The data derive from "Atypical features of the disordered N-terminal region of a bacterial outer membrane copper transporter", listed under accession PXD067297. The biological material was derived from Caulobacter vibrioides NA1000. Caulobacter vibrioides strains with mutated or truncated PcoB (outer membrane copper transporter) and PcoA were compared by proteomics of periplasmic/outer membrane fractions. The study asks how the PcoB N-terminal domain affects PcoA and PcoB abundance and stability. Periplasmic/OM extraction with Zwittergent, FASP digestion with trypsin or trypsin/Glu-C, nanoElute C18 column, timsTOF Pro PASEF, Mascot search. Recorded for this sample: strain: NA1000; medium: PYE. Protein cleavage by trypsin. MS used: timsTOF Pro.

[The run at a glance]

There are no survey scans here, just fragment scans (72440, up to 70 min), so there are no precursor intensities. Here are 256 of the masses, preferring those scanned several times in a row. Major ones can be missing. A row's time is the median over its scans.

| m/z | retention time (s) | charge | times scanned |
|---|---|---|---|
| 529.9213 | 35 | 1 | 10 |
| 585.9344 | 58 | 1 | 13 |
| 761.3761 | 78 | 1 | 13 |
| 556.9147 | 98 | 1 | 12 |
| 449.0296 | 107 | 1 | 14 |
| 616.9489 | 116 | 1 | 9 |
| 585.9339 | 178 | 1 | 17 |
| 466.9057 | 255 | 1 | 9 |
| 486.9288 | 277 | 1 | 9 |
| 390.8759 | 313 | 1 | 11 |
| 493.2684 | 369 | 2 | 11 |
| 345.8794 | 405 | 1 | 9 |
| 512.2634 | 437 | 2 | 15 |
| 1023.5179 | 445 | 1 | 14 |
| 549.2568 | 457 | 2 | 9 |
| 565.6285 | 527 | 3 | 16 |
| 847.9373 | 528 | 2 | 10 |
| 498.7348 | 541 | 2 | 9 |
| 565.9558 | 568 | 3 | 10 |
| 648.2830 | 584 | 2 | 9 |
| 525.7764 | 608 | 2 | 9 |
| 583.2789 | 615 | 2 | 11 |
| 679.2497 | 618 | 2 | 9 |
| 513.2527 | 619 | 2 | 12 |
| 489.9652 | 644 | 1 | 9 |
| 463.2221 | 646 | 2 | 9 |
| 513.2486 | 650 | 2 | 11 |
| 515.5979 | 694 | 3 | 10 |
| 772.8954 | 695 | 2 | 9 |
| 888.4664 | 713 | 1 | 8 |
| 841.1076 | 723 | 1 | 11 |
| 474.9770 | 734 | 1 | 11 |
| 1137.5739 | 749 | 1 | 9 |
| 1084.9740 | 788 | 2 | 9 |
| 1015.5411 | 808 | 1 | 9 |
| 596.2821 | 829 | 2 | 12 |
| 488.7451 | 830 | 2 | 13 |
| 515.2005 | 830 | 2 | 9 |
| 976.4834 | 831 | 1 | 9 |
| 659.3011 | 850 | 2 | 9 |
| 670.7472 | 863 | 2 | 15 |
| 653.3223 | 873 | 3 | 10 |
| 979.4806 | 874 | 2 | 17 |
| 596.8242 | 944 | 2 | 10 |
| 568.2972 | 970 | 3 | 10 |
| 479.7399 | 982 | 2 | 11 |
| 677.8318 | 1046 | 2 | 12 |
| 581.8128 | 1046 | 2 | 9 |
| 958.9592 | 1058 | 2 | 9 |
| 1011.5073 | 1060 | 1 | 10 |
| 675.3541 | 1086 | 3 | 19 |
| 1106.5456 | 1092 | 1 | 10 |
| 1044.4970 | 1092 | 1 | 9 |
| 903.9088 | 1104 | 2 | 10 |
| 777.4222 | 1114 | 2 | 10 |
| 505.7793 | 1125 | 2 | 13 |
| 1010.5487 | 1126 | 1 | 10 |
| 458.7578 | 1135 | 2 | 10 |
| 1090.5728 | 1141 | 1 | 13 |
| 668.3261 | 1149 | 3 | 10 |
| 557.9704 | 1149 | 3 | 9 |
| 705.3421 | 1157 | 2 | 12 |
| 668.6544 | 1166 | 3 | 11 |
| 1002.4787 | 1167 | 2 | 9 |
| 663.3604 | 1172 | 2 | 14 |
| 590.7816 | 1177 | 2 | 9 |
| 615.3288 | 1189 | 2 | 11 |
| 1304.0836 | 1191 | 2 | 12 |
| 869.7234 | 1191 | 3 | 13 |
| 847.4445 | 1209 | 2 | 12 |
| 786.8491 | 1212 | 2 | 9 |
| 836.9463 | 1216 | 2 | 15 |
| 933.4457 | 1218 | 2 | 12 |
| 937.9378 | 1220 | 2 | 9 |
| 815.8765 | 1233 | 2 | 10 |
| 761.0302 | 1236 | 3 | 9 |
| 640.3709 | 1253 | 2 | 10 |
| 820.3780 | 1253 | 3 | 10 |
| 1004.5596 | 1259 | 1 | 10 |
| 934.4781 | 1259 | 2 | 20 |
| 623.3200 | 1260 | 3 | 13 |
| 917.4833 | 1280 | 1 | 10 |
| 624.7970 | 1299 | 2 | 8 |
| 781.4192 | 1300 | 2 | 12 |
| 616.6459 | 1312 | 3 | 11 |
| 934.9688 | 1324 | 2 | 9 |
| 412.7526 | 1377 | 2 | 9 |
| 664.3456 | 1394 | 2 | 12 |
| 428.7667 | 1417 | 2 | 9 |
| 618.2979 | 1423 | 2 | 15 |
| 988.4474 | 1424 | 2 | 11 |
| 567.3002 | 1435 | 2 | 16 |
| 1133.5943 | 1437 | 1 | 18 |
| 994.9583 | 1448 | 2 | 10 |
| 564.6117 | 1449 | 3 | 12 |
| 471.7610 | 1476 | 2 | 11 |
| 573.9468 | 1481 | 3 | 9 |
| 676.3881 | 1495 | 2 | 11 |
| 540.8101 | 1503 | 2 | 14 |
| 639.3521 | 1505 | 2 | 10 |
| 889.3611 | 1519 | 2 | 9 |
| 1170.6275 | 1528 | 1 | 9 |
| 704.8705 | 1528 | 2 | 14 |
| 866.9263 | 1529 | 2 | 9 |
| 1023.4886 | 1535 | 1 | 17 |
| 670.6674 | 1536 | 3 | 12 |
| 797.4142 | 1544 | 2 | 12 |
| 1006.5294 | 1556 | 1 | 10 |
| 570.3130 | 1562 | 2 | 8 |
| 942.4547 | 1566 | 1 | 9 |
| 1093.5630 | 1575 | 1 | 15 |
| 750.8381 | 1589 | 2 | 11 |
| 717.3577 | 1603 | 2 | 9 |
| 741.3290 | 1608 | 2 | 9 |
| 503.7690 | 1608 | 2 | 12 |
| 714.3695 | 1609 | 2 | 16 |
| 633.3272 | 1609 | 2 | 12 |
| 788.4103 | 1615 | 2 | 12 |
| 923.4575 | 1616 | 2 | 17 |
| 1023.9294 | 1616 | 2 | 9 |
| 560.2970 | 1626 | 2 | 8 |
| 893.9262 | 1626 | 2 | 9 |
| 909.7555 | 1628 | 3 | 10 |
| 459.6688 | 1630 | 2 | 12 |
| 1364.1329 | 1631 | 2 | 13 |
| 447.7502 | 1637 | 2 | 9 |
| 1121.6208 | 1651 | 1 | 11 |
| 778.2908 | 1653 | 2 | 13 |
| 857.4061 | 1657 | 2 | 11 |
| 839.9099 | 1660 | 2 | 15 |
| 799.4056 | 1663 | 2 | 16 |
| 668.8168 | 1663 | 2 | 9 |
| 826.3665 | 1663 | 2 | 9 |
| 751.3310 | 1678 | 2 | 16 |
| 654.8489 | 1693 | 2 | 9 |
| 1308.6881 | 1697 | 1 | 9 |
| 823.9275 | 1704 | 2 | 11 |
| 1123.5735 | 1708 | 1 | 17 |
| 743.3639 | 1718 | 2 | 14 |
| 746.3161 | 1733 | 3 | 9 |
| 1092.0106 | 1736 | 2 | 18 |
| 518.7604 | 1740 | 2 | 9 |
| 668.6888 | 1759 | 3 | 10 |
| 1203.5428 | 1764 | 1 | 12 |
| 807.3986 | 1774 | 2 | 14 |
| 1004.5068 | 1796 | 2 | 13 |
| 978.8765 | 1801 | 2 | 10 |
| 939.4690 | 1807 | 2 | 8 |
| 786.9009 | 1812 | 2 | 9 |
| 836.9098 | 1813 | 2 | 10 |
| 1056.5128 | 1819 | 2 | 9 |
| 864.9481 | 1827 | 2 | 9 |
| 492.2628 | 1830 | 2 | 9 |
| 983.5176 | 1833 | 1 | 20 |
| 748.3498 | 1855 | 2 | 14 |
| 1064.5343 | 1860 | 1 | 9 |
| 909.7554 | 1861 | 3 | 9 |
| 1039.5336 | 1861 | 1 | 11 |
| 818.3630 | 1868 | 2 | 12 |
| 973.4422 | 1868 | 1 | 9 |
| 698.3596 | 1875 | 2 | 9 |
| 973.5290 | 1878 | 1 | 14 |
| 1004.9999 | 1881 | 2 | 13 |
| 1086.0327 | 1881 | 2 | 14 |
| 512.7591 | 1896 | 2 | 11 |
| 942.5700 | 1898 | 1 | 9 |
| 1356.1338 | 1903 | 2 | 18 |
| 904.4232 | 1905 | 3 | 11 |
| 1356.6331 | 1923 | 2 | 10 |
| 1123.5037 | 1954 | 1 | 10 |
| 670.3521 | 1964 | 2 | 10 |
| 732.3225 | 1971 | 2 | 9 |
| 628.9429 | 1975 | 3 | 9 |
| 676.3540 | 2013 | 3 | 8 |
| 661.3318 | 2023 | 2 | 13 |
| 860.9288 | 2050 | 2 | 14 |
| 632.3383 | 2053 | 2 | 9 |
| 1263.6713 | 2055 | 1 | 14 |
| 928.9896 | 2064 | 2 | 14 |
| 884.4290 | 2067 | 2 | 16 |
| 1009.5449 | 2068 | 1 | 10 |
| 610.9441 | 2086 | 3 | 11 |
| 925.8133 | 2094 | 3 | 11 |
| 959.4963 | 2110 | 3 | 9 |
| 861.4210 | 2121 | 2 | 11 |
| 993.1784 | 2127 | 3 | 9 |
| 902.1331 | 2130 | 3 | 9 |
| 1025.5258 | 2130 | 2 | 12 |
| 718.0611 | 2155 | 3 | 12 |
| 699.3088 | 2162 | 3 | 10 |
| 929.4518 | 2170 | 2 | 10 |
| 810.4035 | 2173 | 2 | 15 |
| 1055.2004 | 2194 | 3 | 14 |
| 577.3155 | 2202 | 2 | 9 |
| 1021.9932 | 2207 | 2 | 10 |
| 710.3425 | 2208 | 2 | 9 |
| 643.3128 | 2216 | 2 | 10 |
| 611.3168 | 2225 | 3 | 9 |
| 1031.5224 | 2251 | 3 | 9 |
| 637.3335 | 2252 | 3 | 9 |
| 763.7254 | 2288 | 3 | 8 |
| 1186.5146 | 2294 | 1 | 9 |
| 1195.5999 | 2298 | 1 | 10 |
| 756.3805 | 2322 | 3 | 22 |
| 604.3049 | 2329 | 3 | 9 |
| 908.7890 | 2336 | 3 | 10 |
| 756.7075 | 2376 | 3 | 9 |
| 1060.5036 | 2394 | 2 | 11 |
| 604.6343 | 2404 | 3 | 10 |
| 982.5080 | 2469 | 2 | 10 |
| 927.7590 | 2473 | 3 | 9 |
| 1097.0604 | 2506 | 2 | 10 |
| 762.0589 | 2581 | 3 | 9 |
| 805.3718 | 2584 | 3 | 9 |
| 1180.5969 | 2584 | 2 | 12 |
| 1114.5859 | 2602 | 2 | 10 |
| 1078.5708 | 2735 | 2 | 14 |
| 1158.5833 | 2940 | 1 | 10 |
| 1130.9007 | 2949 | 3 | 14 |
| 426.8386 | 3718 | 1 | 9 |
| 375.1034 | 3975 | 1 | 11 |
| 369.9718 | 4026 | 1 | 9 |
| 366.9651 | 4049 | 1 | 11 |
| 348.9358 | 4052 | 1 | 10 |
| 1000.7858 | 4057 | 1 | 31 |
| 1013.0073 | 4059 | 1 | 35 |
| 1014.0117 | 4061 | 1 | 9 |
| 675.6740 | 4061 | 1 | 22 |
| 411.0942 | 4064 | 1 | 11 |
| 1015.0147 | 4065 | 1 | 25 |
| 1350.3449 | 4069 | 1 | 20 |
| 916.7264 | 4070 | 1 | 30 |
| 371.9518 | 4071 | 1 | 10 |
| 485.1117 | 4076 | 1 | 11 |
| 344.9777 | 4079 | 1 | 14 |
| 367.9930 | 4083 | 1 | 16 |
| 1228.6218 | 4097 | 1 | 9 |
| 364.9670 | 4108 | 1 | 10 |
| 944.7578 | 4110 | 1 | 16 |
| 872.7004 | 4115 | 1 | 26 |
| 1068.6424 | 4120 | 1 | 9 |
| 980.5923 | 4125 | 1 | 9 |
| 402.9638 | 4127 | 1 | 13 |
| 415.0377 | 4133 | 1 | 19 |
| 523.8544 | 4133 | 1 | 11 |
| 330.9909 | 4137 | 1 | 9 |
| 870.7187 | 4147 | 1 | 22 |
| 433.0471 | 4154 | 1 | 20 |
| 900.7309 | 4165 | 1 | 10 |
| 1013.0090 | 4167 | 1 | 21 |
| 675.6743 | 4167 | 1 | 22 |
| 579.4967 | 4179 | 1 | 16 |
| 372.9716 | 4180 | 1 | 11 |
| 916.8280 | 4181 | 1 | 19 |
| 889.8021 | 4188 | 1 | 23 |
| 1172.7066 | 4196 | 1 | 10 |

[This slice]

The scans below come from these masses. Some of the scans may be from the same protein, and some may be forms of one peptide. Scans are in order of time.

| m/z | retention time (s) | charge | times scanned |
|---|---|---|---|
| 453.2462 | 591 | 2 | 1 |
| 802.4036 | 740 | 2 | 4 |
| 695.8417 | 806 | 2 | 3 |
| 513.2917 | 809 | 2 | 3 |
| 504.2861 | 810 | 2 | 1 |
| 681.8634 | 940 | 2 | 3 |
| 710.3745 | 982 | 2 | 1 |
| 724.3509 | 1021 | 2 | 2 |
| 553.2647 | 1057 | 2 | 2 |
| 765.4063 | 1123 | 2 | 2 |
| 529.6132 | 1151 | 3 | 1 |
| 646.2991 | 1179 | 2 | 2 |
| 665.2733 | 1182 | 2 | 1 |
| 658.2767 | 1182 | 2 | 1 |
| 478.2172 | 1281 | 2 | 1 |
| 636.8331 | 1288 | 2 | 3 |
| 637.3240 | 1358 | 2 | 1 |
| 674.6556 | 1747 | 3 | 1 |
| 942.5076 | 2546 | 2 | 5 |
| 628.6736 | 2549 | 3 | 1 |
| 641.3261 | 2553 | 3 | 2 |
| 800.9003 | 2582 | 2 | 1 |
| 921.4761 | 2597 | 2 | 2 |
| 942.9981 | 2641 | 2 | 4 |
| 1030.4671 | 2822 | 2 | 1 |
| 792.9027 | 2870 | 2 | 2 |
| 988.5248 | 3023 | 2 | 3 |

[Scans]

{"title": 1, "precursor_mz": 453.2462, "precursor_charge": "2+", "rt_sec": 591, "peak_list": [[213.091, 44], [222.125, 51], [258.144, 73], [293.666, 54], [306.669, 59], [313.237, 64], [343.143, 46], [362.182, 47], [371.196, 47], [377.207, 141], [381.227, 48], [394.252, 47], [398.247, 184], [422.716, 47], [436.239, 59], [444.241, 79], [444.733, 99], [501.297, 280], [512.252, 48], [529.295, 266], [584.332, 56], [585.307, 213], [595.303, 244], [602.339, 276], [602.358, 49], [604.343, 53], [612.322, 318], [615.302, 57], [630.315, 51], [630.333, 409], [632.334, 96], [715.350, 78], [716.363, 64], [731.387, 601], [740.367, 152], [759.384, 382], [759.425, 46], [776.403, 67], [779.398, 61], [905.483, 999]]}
Proposed peptide: RLAGMTEK (highly likely)
From: Ferrichrome-iron receptor (CCNA_01856, A0A0H3C999)
Marked peaks:
  905.483 precursor
  731.387 y7-H2O
  630.333 b6
  759.384 b7
  612.322 b6-H2O
  501.297 a5
  529.295 b5
  398.247 b4
  377.207 y3
  444.733 precursor-NH3++
  444.241 precursor-H2O++
  258.144 y2-H2O
  313.237 a3
  306.669 b6-H2O++
  381.227 b4-NH3
  371.196 b7-H2O++

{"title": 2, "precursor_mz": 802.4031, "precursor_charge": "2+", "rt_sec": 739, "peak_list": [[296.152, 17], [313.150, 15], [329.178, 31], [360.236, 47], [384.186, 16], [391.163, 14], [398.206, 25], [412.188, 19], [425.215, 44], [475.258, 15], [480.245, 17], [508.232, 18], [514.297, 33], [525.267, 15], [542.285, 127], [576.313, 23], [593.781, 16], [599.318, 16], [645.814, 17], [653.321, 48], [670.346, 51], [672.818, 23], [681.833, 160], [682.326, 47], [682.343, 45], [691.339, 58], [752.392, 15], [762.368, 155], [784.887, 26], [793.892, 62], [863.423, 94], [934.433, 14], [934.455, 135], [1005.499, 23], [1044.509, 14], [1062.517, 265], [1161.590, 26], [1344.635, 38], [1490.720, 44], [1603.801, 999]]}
Proposed peptide: IQSNVGAATADTDK[Carbamidomethyl]R (more likely than not)
From: Ferrichrome-iron receptor (CCNA_01856, A0A0H3C999), if the peptide is right
Marked peaks:
  1603.801 precursor
  1062.517 y10
  681.833 y13++
  762.368 y6
  934.455 y8
  542.285 b5
  863.423 y7
  793.892 precursor-NH3++
  691.339 y5
  670.346 b7
  653.321 b7-NH3
  360.236 y2
  425.215 b4-H2O
  1490.720 y14
  1344.635 y13-H2O
  514.297 a5
  329.178 b3
  1161.590 y11
  576.313 y4
  672.818 y13-H2O++
  1005.499 y9
  599.318 b6
  525.267 b5-NH3
  475.258 y3
  1044.509 y10-H2O

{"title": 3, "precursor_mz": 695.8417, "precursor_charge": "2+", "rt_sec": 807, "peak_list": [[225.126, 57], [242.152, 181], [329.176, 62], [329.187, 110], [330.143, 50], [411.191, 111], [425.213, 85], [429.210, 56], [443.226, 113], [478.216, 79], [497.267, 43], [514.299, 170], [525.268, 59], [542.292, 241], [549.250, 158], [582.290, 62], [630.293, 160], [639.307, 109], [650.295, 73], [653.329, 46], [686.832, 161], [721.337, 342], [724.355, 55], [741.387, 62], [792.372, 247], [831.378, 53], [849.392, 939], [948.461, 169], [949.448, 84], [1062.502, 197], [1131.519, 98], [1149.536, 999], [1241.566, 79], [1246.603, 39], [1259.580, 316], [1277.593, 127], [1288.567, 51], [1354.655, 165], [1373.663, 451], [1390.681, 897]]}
Proposed peptide: IQSNVGAATADTDK (almost certain)
From: Ferrichrome-iron receptor (CCNA_01856, A0A0H3C999)
Marked peaks:
  1149.536 y12
  849.392 y9
  1390.681 precursor
  721.337 y7
  1259.580 y13-H2O
  792.372 y8
  542.292 b5
  1062.502 y11
  242.152 b2
  514.299 a5
  948.461 y10
  686.832 precursor-H2O++
  630.293 y13-H2O++
  549.250 y5
  1277.593 y13
  443.226 b4
  639.307 y13++
  1131.519 y12-H2O
  425.213 b4-H2O
  478.216 y4
  650.295 y6
  741.387 b8
  582.290 b6-NH3
  525.268 b5-NH3
  225.126 b2-NH3
  429.210 QSNV internal
  724.355 b8-NH3
  831.378 y9-H2O
  330.143 QSN internal
  653.329 b7-NH3

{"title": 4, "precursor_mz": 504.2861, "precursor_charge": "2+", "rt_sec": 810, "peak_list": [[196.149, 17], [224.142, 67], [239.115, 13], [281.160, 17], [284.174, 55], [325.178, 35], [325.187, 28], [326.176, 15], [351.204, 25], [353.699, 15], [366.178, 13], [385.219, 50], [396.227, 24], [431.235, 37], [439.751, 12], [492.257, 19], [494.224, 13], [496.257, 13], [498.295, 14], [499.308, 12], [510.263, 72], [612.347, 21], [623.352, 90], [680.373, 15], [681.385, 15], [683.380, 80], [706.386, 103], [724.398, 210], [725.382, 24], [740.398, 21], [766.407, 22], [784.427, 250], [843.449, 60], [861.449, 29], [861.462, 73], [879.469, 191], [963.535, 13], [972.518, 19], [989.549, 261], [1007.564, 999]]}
Proposed peptide: not identified

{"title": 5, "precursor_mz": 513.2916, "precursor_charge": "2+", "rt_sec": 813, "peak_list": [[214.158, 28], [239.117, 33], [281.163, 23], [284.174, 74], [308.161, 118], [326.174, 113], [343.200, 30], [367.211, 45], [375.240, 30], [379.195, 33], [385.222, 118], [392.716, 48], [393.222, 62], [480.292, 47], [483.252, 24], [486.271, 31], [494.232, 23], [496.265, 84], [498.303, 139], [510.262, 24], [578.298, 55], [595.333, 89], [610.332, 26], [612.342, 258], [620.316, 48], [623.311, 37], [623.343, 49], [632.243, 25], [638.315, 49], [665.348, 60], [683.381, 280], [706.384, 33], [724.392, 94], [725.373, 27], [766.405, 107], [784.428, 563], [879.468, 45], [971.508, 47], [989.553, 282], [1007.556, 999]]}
Proposed peptide: QLTANLTHK (almost certain)
From: Ferrichrome-iron receptor (CCNA_01856, A0A0H3C999)
Marked peaks:
  784.428 y7
  683.381 y6
  612.342 y5
  498.303 y4
  385.222 y3
  326.174 b3-NH3
  766.405 y7-H2O
  724.392 b7-H2O
  284.174 y2
  623.343 b6-H2O
  392.716 y7++
  480.292 y4-H2O
  367.211 y3-H2O
  879.468 b8
  343.200 b3
  214.158 a2
  725.373 b7-NH3
  510.262 b5-H2O

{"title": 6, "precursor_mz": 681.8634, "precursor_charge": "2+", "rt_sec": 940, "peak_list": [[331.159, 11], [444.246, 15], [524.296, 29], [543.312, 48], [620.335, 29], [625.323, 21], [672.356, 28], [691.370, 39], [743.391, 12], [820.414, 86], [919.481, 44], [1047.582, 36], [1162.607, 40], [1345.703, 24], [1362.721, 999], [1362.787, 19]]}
Proposed peptide: ISDKVEASVTASR (almost certain)
From: Ferrichrome-iron receptor (CCNA_01856, A0A0H3C999)
Marked peaks:
  1362.721 precursor
  820.414 y8
  543.312 b5
  919.481 y9
  1162.607 y11
  691.370 y7
  1047.582 y10
  620.335 y6
  524.296 y10++
  672.356 b6
  625.323 y12++
  444.246 b4
  743.391 b7
  331.159 SDK internal

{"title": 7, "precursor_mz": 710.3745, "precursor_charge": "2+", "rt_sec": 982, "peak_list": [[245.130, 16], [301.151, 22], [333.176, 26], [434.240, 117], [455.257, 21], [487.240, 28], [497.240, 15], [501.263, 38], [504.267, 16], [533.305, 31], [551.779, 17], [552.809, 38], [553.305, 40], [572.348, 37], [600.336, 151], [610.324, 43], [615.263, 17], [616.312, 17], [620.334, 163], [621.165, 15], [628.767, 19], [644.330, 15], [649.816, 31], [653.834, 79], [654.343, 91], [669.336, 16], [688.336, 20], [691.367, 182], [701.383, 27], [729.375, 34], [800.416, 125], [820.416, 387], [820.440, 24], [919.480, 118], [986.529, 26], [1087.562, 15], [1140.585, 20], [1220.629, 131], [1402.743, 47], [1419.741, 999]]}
Against scan 6, this peptide measures about 57.02 Da heavier. Recurring here: that scan's y6, y7, y8 and y9. Moved by the same mass, divided by the ion's charge: scan 6's b4 to 501.263, b5 to 600.336, b6 to 729.375, b7 to 800.416, y10++ to 552.809.
Proposed peptide: ISDK[Carbamidomethyl]VEASVTASR (more likely than not)
From: Ferrichrome-iron receptor (CCNA_01856, A0A0H3C999), if the peptide is right
Marked peaks:
  1419.741 precursor
  820.416 y8
  691.367 y7
  620.334 y6
  600.336 b5
  800.416 b7
  919.480 y9
  434.240 y4
  653.834 y12++
  610.324 y11++
  501.263 b4
  552.809 y10++
  729.375 b6
  533.305 y5
  701.383 precursor-H2O++
  986.529 b9
  301.151 DK[Carbamidomethyl] internal
  1140.585 b11-H2O
  1087.562 b10

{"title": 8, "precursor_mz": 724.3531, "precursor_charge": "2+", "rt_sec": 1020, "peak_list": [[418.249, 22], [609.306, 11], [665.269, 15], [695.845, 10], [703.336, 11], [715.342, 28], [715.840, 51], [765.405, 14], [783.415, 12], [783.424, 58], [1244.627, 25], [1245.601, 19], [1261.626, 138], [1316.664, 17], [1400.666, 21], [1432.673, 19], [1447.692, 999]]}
Proposed peptide: ADSYIDHIDSRR (highly likely)
From: Ferrichrome-iron receptor (CCNA_01856, A0A0H3C999)
Marked peaks:
  1447.692 precursor
  1261.626 y10
  783.424 y6
  715.840 precursor-NH3++
  715.342 precursor-H2O++
  1244.627 y10-NH3
  418.249 y3
  665.269 b6
  765.405 y6-H2O

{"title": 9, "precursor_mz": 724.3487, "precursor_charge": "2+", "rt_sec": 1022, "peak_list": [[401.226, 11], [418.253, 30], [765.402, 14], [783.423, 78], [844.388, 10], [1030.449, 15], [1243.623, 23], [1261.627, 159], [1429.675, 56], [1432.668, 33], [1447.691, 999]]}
The same precursor as scan 8 and at about the same time. The peaks in common include scan 8's y3, y6 and y10.
Proposed peptide: ADSYIDHIDSRR (highly likely)
From: Ferrichrome-iron receptor (CCNA_01856, A0A0H3C999)
Marked peaks:
  1447.691 precursor
  1261.627 y10
  783.423 y6
  418.253 y3
  1243.623 y10-H2O
  1030.449 b9
  765.402 y6-H2O
  401.226 y3-NH3

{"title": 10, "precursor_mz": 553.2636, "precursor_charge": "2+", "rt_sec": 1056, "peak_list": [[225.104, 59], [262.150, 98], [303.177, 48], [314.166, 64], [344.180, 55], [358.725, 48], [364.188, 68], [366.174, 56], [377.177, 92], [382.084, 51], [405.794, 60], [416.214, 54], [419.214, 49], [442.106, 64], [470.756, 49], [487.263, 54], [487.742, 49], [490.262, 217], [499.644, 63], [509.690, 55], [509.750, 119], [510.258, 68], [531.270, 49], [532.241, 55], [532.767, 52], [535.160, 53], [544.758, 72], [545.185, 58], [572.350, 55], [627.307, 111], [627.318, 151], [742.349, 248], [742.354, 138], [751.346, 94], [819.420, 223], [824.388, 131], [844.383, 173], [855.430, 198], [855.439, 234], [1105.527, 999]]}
Proposed peptide: SYIDHIDSR (almost certain)
From: Ferrichrome-iron receptor (CCNA_01856, A0A0H3C999)
Marked peaks:
  1105.527 precursor
  742.349 y6
  490.262 y4
  855.430 y7
  844.383 b7
  627.318 y5
  509.750 y8++
  262.150 y2
  377.177 y3
  544.758 precursor-NH3++
  364.188 b3
  314.166 y5++
  366.174 IDH internal
  419.214 y7-H2O++

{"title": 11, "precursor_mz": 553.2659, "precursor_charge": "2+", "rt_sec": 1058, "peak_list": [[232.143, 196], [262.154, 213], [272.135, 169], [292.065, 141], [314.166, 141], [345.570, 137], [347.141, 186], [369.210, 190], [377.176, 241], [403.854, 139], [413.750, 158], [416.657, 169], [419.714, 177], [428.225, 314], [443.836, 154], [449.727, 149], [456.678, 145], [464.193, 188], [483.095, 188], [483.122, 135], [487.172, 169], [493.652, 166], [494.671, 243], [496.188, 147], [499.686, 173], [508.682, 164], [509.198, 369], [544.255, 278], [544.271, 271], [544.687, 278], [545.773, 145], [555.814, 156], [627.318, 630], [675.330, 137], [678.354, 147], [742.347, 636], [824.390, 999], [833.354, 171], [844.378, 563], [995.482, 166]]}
The same precursor as scan 10 and at about the same time. Shared peaks include scan 10's b7, y2, y3, y5, y5++ and y6.
Proposed peptide: SYIDHIDSR (almost certain)
From: Ferrichrome-iron receptor (CCNA_01856, A0A0H3C999)
Marked peaks:
  742.347 y6
  627.318 y5
  844.378 b7
  428.225 y7++
  544.255 precursor-H2O++
  377.176 y3
  262.154 y2
  419.714 y7-NH3++
  314.166 y5++

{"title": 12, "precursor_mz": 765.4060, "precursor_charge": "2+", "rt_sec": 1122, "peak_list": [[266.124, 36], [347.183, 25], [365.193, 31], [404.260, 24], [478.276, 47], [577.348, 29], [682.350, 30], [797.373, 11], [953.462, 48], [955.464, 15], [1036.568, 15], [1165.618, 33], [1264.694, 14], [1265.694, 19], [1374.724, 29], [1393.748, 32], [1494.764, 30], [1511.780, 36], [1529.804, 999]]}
Proposed peptide: HQVLVGVDYDKTR (almost certain)
From: Ferrichrome-iron receptor (CCNA_01856, A0A0H3C999)
Marked peaks:
  1529.804 precursor
  953.462 y8
  478.276 b4
  266.124 b2
  1165.618 y10
  365.193 b3
  682.350 y5
  577.348 b5
  1374.724 y12-H2O
  347.183 b3-H2O
  404.260 y3
  1265.694 y11 isotope
  1264.694 y11
  797.373 y6

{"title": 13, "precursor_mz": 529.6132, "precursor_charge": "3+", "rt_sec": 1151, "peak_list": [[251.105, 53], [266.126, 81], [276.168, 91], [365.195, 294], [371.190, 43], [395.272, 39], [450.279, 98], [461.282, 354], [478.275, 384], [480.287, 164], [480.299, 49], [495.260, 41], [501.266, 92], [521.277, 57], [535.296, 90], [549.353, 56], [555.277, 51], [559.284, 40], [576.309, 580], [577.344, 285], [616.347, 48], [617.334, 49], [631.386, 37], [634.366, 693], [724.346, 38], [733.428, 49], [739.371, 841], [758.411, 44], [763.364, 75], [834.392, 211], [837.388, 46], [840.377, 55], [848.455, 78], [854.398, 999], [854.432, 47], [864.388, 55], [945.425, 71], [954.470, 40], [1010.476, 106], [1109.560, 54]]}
Against scan 12, this peptide measures about 57.02 Da heavier. Recurring here: that scan's b2, b3, b4 and b5. Shifted by that mass: that scan's y3 to 461.282, y5 to 739.371, y6 to 854.398, y8 to 1010.476.
Proposed peptide: HQVLVGVDYDK[Carbamidomethyl]TR (more likely than not)
From: Ferrichrome-iron receptor (CCNA_01856, A0A0H3C999), if the peptide is right
Marked peaks:
  854.398 y6
  739.371 y5
  634.366 b6
  576.309 y4
  478.275 b4
  461.282 y3
  365.195 b3
  577.344 b5
  1010.476 y8
  450.279 a4
  276.168 y2
  266.126 b2
  848.455 b8
  549.353 a5
  1109.560 y9
  555.277 y9++
  733.428 b7
  617.334 b6-NH3
  616.347 b6-H2O
  837.388 y6-NH3
  371.190 VGVD internal
  559.284 y4-NH3

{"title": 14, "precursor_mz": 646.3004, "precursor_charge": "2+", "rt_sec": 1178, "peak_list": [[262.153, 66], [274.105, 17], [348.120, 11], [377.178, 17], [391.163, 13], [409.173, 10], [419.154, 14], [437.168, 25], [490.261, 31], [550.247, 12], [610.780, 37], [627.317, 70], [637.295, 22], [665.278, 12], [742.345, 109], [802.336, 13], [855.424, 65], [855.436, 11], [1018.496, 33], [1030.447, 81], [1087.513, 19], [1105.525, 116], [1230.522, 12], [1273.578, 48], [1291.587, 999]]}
Compared with scan 9, the neutral mass is about 156.10 Da lighter. Recurring here: scan 9's b9. Shifted by that mass: scan 9's y3 to 262.153 (y2 here), y6 to 627.317 (y5 here), y10 to 1105.525 (y9 here).
Proposed peptide: ADSYIDHIDSR (almost certain)
From: Ferrichrome-iron receptor (CCNA_01856, A0A0H3C999)
Marked peaks:
  1291.587 precursor
  1105.525 y9
  742.345 y6
  1030.447 b9
  627.317 y5
  262.153 y2
  610.780 y10++
  1018.496 y8
  490.261 y4
  437.168 b4
  637.295 precursor-H2O++
  1087.513 y9-H2O
  274.105 b3
  377.178 y3
  419.154 b4-H2O
  802.336 b7
  550.247 b5
  665.278 b6
  855.436 y7
  409.173 a4

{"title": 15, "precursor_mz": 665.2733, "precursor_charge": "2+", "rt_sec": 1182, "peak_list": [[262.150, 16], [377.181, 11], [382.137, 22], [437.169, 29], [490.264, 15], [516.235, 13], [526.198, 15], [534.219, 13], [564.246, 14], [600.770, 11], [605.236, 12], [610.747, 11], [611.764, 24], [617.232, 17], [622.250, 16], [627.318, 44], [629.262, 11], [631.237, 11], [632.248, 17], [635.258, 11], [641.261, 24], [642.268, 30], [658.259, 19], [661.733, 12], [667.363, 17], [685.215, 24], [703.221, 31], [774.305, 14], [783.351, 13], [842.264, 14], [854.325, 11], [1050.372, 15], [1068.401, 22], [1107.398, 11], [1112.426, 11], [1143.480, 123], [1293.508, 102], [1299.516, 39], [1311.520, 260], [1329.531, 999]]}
Against scan 14, the neutral mass is about 37.95 Da heavier. The peaks in common include that scan's b4, y2, y3, y4 and y5. Shifted by that mass: that scan's b6 to 703.221, b9 to 1068.401, y9 to 1143.480.
Proposed peptide: ADSYIDHIDSR + a calcium ion in place of two protons (+37.947 Da) (site open) (highly likely)
From: Ferrichrome-iron receptor (CCNA_01856, A0A0H3C999)
Marked peaks:
  1143.480 y9
  627.318 y5
  703.221 b6
  437.169 b4
  685.215 b6-H2O
  382.137 y6-NH3++
  1068.401 b9
  262.150 y2
  490.264 y4
  1050.372 b9-H2O
  377.181 y3

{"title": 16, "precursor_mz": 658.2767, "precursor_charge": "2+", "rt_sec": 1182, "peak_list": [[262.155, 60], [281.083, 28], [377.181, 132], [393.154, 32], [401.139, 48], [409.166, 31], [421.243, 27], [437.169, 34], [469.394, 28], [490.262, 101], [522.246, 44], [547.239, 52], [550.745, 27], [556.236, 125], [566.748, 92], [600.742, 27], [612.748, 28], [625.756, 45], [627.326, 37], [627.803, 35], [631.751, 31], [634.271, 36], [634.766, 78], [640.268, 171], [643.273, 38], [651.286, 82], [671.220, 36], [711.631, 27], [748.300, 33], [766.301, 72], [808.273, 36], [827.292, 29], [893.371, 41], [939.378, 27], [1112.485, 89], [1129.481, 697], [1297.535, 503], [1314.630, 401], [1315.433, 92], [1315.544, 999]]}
Compared with scan 14, this peptide measures about 23.95 Da heavier. Shared peaks include that scan's b4, y2, y3, y4 and y5. Shifted by that mass: scan 14's y6 to 766.301, y9 to 1129.481.
Proposed peptide: ADSYIDHIDSR with an aluminium ion in place of three protons (+23.958 Da); the site is not settled (highly likely)
From: Ferrichrome-iron receptor (CCNA_01856, A0A0H3C999)
Marked peaks:
  1129.481 y9
  377.181 y3
  556.236 y9-H2O++
  490.262 y4
  766.301 y6
  262.155 y2
  627.326 y5
  671.220 b6-H2O
  808.273 b7-H2O
  437.169 b4
  748.300 y6-H2O
  939.378 b8

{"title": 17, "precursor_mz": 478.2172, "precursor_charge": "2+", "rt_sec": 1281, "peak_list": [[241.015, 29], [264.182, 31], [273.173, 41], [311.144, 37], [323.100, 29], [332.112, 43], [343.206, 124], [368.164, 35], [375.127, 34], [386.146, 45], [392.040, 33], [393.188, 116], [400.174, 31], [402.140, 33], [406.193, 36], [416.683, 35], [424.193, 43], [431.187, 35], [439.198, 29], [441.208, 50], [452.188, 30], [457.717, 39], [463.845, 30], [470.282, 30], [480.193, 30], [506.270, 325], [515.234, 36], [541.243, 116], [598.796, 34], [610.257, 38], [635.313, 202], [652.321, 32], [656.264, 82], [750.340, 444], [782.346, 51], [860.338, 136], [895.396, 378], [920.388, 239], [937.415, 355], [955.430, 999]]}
Proposed peptide: no confident match

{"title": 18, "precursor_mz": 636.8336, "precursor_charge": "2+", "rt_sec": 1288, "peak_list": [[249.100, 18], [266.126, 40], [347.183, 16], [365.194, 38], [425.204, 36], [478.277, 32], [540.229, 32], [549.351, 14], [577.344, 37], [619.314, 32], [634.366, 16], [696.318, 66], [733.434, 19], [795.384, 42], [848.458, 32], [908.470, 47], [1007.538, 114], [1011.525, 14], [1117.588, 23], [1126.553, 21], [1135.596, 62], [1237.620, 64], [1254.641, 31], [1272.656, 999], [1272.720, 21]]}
Relative to scan 12, the neutral mass is about 257.14 Da lighter. Recurring here: that scan's b2, b3, b4 and b5. Moved by the same mass: scan 12's y5 to 425.204 (y3 here), y6 to 540.229 (y4 here), y8 to 696.318 (y6 here), y10 to 908.470 (y8 here), y11 to 1007.538 (y9 here).
Proposed peptide: HQVLVGVDYDK (almost certain)
From: Ferrichrome-iron receptor (CCNA_01856, A0A0H3C999)
Marked peaks:
  1272.656 precursor
  1007.538 y9
  696.318 y6
  1135.596 y10
  908.470 y8
  795.384 y7
  266.126 b2
  365.194 b3
  577.344 b5
  425.204 y3
  848.458 b8
  478.277 b4
  540.229 y4
  1117.588 y10-H2O
  1126.553 b10
  733.434 b7
  249.100 b2-NH3
  347.183 b3-H2O
  634.366 b6
  549.351 a5
  1011.525 b9

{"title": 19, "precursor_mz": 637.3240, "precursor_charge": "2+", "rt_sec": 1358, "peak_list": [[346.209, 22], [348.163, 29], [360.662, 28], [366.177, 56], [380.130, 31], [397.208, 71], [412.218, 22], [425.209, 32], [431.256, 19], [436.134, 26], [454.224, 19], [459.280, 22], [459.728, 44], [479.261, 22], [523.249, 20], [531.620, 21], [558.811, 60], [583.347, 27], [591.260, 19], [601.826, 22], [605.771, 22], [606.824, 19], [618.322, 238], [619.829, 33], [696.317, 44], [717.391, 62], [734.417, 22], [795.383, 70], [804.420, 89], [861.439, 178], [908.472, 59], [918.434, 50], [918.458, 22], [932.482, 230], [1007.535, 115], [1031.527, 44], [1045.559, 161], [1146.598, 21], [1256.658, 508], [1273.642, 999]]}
Against scan 18, the neutral mass is about 0.98 Da heavier. Recurring here: scan 18's y3, y6, y7, y8 and y9. Moved by the same mass: that scan's b3 to 366.177, b4 to 479.261, b7 to 734.417.
Proposed peptide: HQ[Deamidated]VLVGVDYDK (almost certain)
From: Ferrichrome-iron receptor (CCNA_01856, A0A0H3C999)
Marked peaks:
  1273.642 precursor
  618.322 b6-NH3
  1007.535 y9
  795.383 y7
  717.391 b7-NH3
  908.472 y8
  366.177 b3
  696.317 y6
  425.209 y3
  348.163 b3-H2O
  734.417 b7
  479.261 b4

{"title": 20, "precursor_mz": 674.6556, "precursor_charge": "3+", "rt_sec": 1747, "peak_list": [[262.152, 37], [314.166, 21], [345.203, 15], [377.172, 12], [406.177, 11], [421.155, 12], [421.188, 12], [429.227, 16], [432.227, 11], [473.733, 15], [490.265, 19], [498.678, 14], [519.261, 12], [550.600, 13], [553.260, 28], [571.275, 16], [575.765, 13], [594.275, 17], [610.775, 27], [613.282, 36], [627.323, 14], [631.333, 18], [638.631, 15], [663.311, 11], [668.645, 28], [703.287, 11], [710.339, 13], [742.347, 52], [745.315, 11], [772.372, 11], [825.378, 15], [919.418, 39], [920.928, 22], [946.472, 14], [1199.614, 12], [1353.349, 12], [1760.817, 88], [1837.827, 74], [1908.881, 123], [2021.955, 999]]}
Against scan 14, this peptide measures about 730.36 Da heavier. Shared peaks include scan 14's y2, y3, y4, y5, y6 and y10++. Moved by the same mass: that scan's b9 to 1760.817 (b16 here).
Proposed peptide: LAGMTEKADSYIDHIDSR (almost certain)
From: Ferrichrome-iron receptor (CCNA_01856, A0A0H3C999)
Marked peaks:
  2021.955 precursor
  1908.881 y17
  1760.817 b16
  1837.827 y16
  742.347 y6
  919.418 y16++
  262.152 y2
  613.282 y16+++
  553.260 y9++
  668.645 precursor-H2O+++
  610.775 y10++
  314.166 y5++
  490.265 y4
  594.275 y15+++
  825.378 y14++
  627.323 y5
  575.765 b11-NH3++
  710.339 y12++
  377.172 y3

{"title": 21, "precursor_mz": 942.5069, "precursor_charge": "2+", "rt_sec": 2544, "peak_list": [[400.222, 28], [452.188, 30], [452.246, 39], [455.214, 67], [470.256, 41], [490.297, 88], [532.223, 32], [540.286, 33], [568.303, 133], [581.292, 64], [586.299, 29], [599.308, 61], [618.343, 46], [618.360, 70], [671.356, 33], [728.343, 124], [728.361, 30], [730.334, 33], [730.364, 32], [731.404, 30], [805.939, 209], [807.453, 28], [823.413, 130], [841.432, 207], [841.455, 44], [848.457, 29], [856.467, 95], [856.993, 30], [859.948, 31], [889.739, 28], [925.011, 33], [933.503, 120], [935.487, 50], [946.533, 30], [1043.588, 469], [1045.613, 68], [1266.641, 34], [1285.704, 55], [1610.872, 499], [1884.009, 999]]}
Proposed peptide: TATPVEEIPQSIQTLTR (almost certain)
From: Ferrichrome-iron receptor (CCNA_01856, A0A0H3C999)
Marked peaks:
  1884.009 precursor
  1610.872 y14
  1043.588 y9
  805.939 y14++
  841.432 b8
  823.413 b8-H2O
  728.343 b7
  933.503 precursor-H2O++
  856.467 y15++
  490.297 y4
  618.360 y5
  455.214 PVEE internal
  581.292 b6-H2O
  599.308 b6
  1285.704 y11
  470.256 b5
  452.246 b5-H2O
  1266.641 b12
  946.533 y8

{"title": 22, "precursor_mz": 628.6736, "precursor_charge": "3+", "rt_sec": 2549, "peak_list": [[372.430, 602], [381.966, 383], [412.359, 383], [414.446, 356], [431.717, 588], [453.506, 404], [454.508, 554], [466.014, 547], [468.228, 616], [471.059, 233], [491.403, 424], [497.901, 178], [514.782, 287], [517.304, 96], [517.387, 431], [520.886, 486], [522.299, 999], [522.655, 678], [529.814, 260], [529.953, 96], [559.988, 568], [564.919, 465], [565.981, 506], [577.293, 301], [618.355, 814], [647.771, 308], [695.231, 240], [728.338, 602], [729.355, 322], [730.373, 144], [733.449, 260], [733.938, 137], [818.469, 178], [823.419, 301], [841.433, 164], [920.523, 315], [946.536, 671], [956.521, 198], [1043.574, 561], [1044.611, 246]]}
The same neutral mass as scan 21, in a different charge state and at about the same time. Shared peaks include that scan's b7, b8, y5, y8 and y9.
Proposed peptide: TATPVEEIPQSIQTLTR (highly likely)
From: Ferrichrome-iron receptor (CCNA_01856, A0A0H3C999)
Marked peaks:
  522.299 y9++
  618.355 y5
  946.536 y8
  728.338 b7
  1043.574 y9
  823.419 b8-H2O
  818.469 y7
  841.433 b8

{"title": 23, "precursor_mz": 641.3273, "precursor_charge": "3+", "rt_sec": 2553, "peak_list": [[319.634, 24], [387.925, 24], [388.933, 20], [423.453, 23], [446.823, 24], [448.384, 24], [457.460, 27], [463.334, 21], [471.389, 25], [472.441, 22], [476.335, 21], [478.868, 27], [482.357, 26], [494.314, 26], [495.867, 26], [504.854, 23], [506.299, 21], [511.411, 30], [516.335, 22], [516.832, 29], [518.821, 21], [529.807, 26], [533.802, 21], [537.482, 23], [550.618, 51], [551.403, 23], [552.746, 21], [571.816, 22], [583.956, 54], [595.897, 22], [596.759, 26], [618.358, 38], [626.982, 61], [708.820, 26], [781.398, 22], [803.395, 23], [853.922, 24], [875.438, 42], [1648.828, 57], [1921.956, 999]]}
Proposed peptide: TATPVEEIPQSIQTLTR and a calcium ion in place of two protons (+37.947 Da), position not fixed by the fragments (about even); MRVVRLGSEVDFDGWR (less likely)
From: Ferrichrome-iron receptor (CCNA_01856, A0A0H3C999), if the peptide is right
Marked peaks under the best match:
  1921.956 precursor
  1648.828 y14
  875.438 y15++
  618.358 y5

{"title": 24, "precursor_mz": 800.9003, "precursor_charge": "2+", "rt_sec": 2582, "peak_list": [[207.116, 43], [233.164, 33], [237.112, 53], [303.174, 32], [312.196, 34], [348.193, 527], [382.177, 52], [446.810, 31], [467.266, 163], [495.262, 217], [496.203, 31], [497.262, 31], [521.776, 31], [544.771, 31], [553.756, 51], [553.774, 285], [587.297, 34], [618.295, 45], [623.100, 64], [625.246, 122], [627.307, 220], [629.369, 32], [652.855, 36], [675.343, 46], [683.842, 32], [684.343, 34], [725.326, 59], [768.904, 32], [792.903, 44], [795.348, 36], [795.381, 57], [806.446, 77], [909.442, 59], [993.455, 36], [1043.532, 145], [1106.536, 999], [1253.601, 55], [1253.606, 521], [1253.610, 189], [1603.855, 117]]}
Proposed peptide: YAIFPTLAVEM[Oxidation]SDK (highly likely)
From: Ferrichrome-iron receptor (CCNA_01856, A0A0H3C999)
Marked peaks:
  1106.536 y10
  348.193 b3
  553.774 y10++
  627.307 y11++
  495.262 b4
  1253.610 y11
  467.266 a4
  625.246 y5
  806.446 b7
  675.343 b6-H2O
  618.295 y11-H2O++
  207.116 a2
  795.348 y7
  684.343 y12++ isotope
  683.842 y12++
  768.904 precursor-CH4SO++
  544.771 y10-H2O++
  496.203 y4
  521.776 y10-CH4SO++

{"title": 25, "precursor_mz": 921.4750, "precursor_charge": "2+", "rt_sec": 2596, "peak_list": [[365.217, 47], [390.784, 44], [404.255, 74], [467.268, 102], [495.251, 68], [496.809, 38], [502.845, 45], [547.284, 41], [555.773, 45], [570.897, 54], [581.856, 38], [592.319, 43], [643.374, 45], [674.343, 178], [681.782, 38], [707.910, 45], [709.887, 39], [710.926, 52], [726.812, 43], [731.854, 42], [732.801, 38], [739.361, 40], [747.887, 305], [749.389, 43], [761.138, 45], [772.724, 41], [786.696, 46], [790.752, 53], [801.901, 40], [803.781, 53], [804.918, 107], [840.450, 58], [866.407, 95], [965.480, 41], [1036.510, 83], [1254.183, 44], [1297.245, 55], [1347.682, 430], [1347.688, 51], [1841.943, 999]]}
Relative to scan 24, this peptide measures about 241.15 Da heavier. Recurring here: that scan's b4. Shifted by that mass, divided by the ion's charge: scan 24's y5 to 866.407 (y7 here), y7 to 1036.510 (y9 here), y10 to 1347.688 (y12 here), y10++ to 674.343 (y12++ here), y11++ to 747.887 (y13++ here).
Proposed peptide: YAIFPTLAVEMSDKTR (highly likely)
From: Ferrichrome-iron receptor (CCNA_01856, A0A0H3C999)
Marked peaks:
  1841.943 precursor
  747.887 y13++
  674.343 y12++
  467.268 a4
  866.407 y7
  1036.510 y9
  404.255 y3
  495.251 b4
  1347.688 y12
  592.319 b5
  965.480 y8
  739.361 y13-NH3++

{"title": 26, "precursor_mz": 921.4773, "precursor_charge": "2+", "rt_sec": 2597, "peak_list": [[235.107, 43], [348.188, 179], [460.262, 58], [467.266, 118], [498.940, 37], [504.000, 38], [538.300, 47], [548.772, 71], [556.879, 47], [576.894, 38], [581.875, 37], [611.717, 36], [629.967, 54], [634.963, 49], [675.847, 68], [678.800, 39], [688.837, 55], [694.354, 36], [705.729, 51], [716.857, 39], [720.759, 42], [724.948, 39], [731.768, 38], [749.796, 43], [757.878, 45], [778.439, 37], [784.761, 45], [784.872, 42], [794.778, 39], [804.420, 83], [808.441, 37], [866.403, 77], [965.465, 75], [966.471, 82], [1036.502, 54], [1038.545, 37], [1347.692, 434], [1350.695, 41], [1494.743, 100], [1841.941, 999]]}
The same precursor as scan 25 and at about the same time. Shared peaks include scan 25's y7, y8, y9 and y12.
Proposed peptide: YAIFPTLAVEMSDKTR (highly likely)
From: Ferrichrome-iron receptor (CCNA_01856, A0A0H3C999)
Marked peaks:
  1841.941 precursor
  1347.692 y12
  348.188 b3
  1494.743 y13
  804.420 y14++
  966.471 y8 isotope
  866.403 y7
  965.465 y8
  1036.502 y9
  235.107 b2

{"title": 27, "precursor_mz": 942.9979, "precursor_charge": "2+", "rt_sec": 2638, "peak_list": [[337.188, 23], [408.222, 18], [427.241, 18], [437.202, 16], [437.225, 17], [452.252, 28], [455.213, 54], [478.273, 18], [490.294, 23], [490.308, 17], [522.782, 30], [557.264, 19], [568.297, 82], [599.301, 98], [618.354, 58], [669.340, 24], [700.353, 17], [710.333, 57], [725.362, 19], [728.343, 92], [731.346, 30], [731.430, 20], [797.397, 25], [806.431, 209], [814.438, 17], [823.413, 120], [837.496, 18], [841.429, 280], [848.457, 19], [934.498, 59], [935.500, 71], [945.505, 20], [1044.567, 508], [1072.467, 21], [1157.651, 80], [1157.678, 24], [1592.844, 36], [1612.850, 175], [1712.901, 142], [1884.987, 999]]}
Relative to scan 21, the neutral mass is about 0.98 Da heavier. Recurring here: scan 21's b6, b7, b8, y4 and y5. Moved by the same mass, divided by the ion's charge: that scan's y9 to 1044.567, y14++ to 806.431.
Proposed peptide: TATPVEEIPQ[Deamidated]SIQTLTR (highly likely)
From: Ferrichrome-iron receptor (CCNA_01856, A0A0H3C999)
Marked peaks:
  1884.987 precursor
  1044.567 y9
  841.429 b8
  806.431 y14++
  1712.901 y15
  823.413 b8-H2O
  599.301 b6
  728.343 b7
  568.297 PVEEI internal
  1157.651 y10
  618.354 y5
  710.333 b7-H2O
  455.213 PVEE internal
  522.782 y9++
  452.252 b5-H2O
  490.294 y4
  731.430 y6
  700.353 a7

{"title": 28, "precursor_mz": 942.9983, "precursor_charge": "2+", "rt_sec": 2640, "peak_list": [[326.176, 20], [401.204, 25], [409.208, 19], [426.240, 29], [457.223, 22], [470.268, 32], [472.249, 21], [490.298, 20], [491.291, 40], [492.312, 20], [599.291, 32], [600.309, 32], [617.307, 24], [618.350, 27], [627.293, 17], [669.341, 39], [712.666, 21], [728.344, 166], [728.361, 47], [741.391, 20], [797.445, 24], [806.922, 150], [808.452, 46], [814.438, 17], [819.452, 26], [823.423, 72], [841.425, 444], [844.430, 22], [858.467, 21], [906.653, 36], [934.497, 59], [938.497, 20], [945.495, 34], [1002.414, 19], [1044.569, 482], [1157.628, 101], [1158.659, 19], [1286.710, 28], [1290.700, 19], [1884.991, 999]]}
Proposed peptide: TATPVEEIPQSIQ[Deamidated]TLTR (about even); TATPVEEIPQ[Deamidated]SIQTLTR (less likely)
From: Ferrichrome-iron receptor (CCNA_01856, A0A0H3C999), if the peptide is right
Marked peaks under the best match:
  1884.991 precursor
  1044.569 y9
  841.425 b8
  728.344 b7
  823.423 b8-H2O
  934.497 precursor-NH3++
  470.268 b5
  1286.710 y11
  819.452 y7
  490.298 y4
  938.497 b9

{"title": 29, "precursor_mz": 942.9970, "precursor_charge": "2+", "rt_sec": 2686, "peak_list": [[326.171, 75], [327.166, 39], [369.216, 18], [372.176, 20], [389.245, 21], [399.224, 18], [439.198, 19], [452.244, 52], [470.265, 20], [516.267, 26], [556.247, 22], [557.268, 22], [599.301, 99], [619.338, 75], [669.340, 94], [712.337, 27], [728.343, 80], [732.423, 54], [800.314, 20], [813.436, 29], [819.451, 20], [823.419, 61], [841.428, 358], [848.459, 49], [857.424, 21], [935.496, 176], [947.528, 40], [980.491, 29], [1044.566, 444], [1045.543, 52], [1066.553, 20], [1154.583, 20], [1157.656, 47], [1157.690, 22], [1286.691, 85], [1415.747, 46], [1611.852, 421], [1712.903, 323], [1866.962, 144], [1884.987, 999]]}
Same precursor as scan 27. A modification may sit on another residue here, which would move the fragments between the two sites. Recurring here: scan 27's b6, b7, b8, y9, y10 and y15.
Proposed peptide: TATPVEEIPQSIQ[Deamidated]TLTR (highly likely)
From: Ferrichrome-iron receptor (CCNA_01856, A0A0H3C999)
Marked peaks:
  1884.987 precursor
  1044.566 y9
  1611.852 y14
  841.428 b8
  1712.903 y15
  599.301 b6
  1286.691 y11
  728.343 b7
  326.171 PVE internal
  619.338 y5
  823.419 b8-H2O
  732.423 y6
  452.244 b5-H2O
  1157.656 y10
  1415.747 y12
  813.436 a8
  389.245 y3
  470.265 b5
  819.451 y7
  372.176 EEI internal

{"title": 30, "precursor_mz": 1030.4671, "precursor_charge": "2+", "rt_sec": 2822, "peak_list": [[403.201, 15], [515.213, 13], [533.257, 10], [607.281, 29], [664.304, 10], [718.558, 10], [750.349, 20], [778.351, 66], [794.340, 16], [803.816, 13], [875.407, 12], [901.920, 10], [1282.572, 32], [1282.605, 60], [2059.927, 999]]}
Proposed peptide: PYAAFGGNPPFFFDQNDR (highly likely)
From: Ferrichrome-iron receptor (CCNA_01856, A0A0H3C999)
Marked peaks:
  2059.927 precursor
  778.351 b8
  1282.572 y10
  607.281 b6
  750.349 a8
  794.340 y6
  403.201 b4
  515.213 y4-NH3
  875.407 b9
  664.304 b7

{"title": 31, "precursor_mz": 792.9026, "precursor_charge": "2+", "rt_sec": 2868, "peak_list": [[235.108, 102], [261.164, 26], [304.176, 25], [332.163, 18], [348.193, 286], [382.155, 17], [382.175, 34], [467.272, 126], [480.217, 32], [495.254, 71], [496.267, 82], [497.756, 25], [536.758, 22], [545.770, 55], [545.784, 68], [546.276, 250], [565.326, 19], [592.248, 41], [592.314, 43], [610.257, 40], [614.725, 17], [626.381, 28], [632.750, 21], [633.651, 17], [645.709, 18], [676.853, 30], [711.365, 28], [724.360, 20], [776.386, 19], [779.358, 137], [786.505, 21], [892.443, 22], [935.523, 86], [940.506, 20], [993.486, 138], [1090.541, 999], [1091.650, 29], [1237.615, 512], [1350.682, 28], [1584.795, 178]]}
Compared with scan 24, this peptide measures about 16.00 Da lighter. The peaks in common include scan 24's b3 and b4. Shifted by that mass, divided by the ion's charge: that scan's y4 to 480.217, y7 to 779.358, y10 to 1090.541, y10++ to 545.770, y11 to 1237.615.
Proposed peptide: YAIFPTLAVEMSDK (almost certain)
From: Ferrichrome-iron receptor (CCNA_01856, A0A0H3C999)
Marked peaks:
  1090.541 y10
  1237.615 y11
  348.193 b3
  1584.795 precursor
  993.486 y9
  779.358 y7
  235.108 b2
  495.254 b4
  545.770 y10++
  592.314 b5
  480.217 y4
  711.365 y13++
  1350.682 y12
  892.443 y8

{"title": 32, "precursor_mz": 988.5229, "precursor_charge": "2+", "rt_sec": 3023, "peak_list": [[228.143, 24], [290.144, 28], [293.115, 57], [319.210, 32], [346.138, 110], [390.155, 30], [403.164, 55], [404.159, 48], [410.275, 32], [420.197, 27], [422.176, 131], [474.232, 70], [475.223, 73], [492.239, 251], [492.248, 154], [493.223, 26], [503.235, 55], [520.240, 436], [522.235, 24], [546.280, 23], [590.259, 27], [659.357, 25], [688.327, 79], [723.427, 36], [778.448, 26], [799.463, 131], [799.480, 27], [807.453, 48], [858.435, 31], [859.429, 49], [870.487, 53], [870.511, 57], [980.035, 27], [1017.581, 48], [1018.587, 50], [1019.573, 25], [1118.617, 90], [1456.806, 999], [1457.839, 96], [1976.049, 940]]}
Proposed peptide: EYAGVPAGLTFAPSLVIDR (almost certain)
From: Ferrichrome-iron receptor (CCNA_01856, A0A0H3C999)
Marked peaks:
  1456.806 y14
  1976.049 precursor
  520.240 b5
  492.248 a5
  799.463 y7
  346.138 b3-H2O
  1118.617 y10
  688.327 b7
  293.115 b2
  870.511 y8
  403.164 b4-H2O
  1018.587 y9 isotope
  1017.581 y9
  858.435 b9
  290.144 y2
  778.448 y15++

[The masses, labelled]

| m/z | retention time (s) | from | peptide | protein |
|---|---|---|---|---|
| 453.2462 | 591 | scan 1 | RLAGMTEK | Ferrichrome-iron receptor (A0A0H3C999) |
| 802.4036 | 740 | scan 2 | IQSNVGAATADTDK[Carbamidomethyl]R (uncertain) | Ferrichrome-iron receptor (A0A0H3C999), if the peptide is right |
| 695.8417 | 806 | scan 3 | IQSNVGAATADTDK | Ferrichrome-iron receptor (A0A0H3C999) |
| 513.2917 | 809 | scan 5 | QLTANLTHK | Ferrichrome-iron receptor (A0A0H3C999) |
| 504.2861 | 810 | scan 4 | no label | - |
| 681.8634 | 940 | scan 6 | ISDKVEASVTASR | Ferrichrome-iron receptor (A0A0H3C999) |
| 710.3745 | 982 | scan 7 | ISDK[Carbamidomethyl]VEASVTASR (uncertain) | Ferrichrome-iron receptor (A0A0H3C999), if the peptide is right |
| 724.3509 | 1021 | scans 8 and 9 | ADSYIDHIDSRR | Ferrichrome-iron receptor (A0A0H3C999) |
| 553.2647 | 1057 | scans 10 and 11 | SYIDHIDSR | Ferrichrome-iron receptor (A0A0H3C999) |
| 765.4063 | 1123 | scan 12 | HQVLVGVDYDKTR | Ferrichrome-iron receptor (A0A0H3C999) |
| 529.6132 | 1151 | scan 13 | HQVLVGVDYDK[Carbamidomethyl]TR (uncertain) | Ferrichrome-iron receptor (A0A0H3C999), if the peptide is right |
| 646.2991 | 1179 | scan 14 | ADSYIDHIDSR | Ferrichrome-iron receptor (A0A0H3C999) |
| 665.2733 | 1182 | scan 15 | ADSYIDHIDSR with a calcium ion in place of two protons (+37.947 Da) (unlocalised) | Ferrichrome-iron receptor (A0A0H3C999) |
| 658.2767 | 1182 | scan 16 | ADSYIDHIDSR + an aluminium ion in place of three protons (+23.958 Da) (site open) | Ferrichrome-iron receptor (A0A0H3C999) |
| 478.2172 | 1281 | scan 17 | no label | - |
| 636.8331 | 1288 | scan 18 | HQVLVGVDYDK | Ferrichrome-iron receptor (A0A0H3C999) |
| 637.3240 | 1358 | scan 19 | HQ[Deamidated]VLVGVDYDK | Ferrichrome-iron receptor (A0A0H3C999) |
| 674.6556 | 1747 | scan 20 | LAGMTEKADSYIDHIDSR | Ferrichrome-iron receptor (A0A0H3C999) |
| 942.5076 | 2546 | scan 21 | TATPVEEIPQSIQTLTR | Ferrichrome-iron receptor (A0A0H3C999) |
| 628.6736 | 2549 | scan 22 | TATPVEEIPQSIQTLTR | Ferrichrome-iron receptor (A0A0H3C999) |
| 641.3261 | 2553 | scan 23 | TATPVEEIPQSIQTLTR and a calcium ion in place of two protons (+37.947 Da), position not fixed by the fragments (only a guess) | Ferrichrome-iron receptor (A0A0H3C999), if the peptide is right |
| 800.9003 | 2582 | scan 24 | YAIFPTLAVEM[Oxidation]SDK | Ferrichrome-iron receptor (A0A0H3C999) |
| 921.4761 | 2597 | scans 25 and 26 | YAIFPTLAVEMSDKTR | Ferrichrome-iron receptor (A0A0H3C999) |
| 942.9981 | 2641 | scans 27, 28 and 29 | TATPVEEIPQSIQ[Deamidated]TLTR | Ferrichrome-iron receptor (A0A0H3C999) |
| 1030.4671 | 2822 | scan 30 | PYAAFGGNPPFFFDQNDR | Ferrichrome-iron receptor (A0A0H3C999) |
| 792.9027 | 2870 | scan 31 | YAIFPTLAVEMSDK | Ferrichrome-iron receptor (A0A0H3C999) |
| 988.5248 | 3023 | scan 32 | EYAGVPAGLTFAPSLVIDR | Ferrichrome-iron receptor (A0A0H3C999) |

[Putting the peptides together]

- Scans 1, 3, 5, 6, 8, 9, 10, 11, 12, 14, 15, 16, 18, 19, 20, 21, 22, 24, 25, 26, 27, 29, 30, 31 and 32: 15 peptides of Ferrichrome-iron receptor (CCNA_01856, A0A0H3C999). These scans cover residues 92-108, 242-277, 291-309, 327-348, 400-412, 433-450 and 481-494 of its 732 residues. Scans 2, 7, 13, 23 and 28 may belong here too.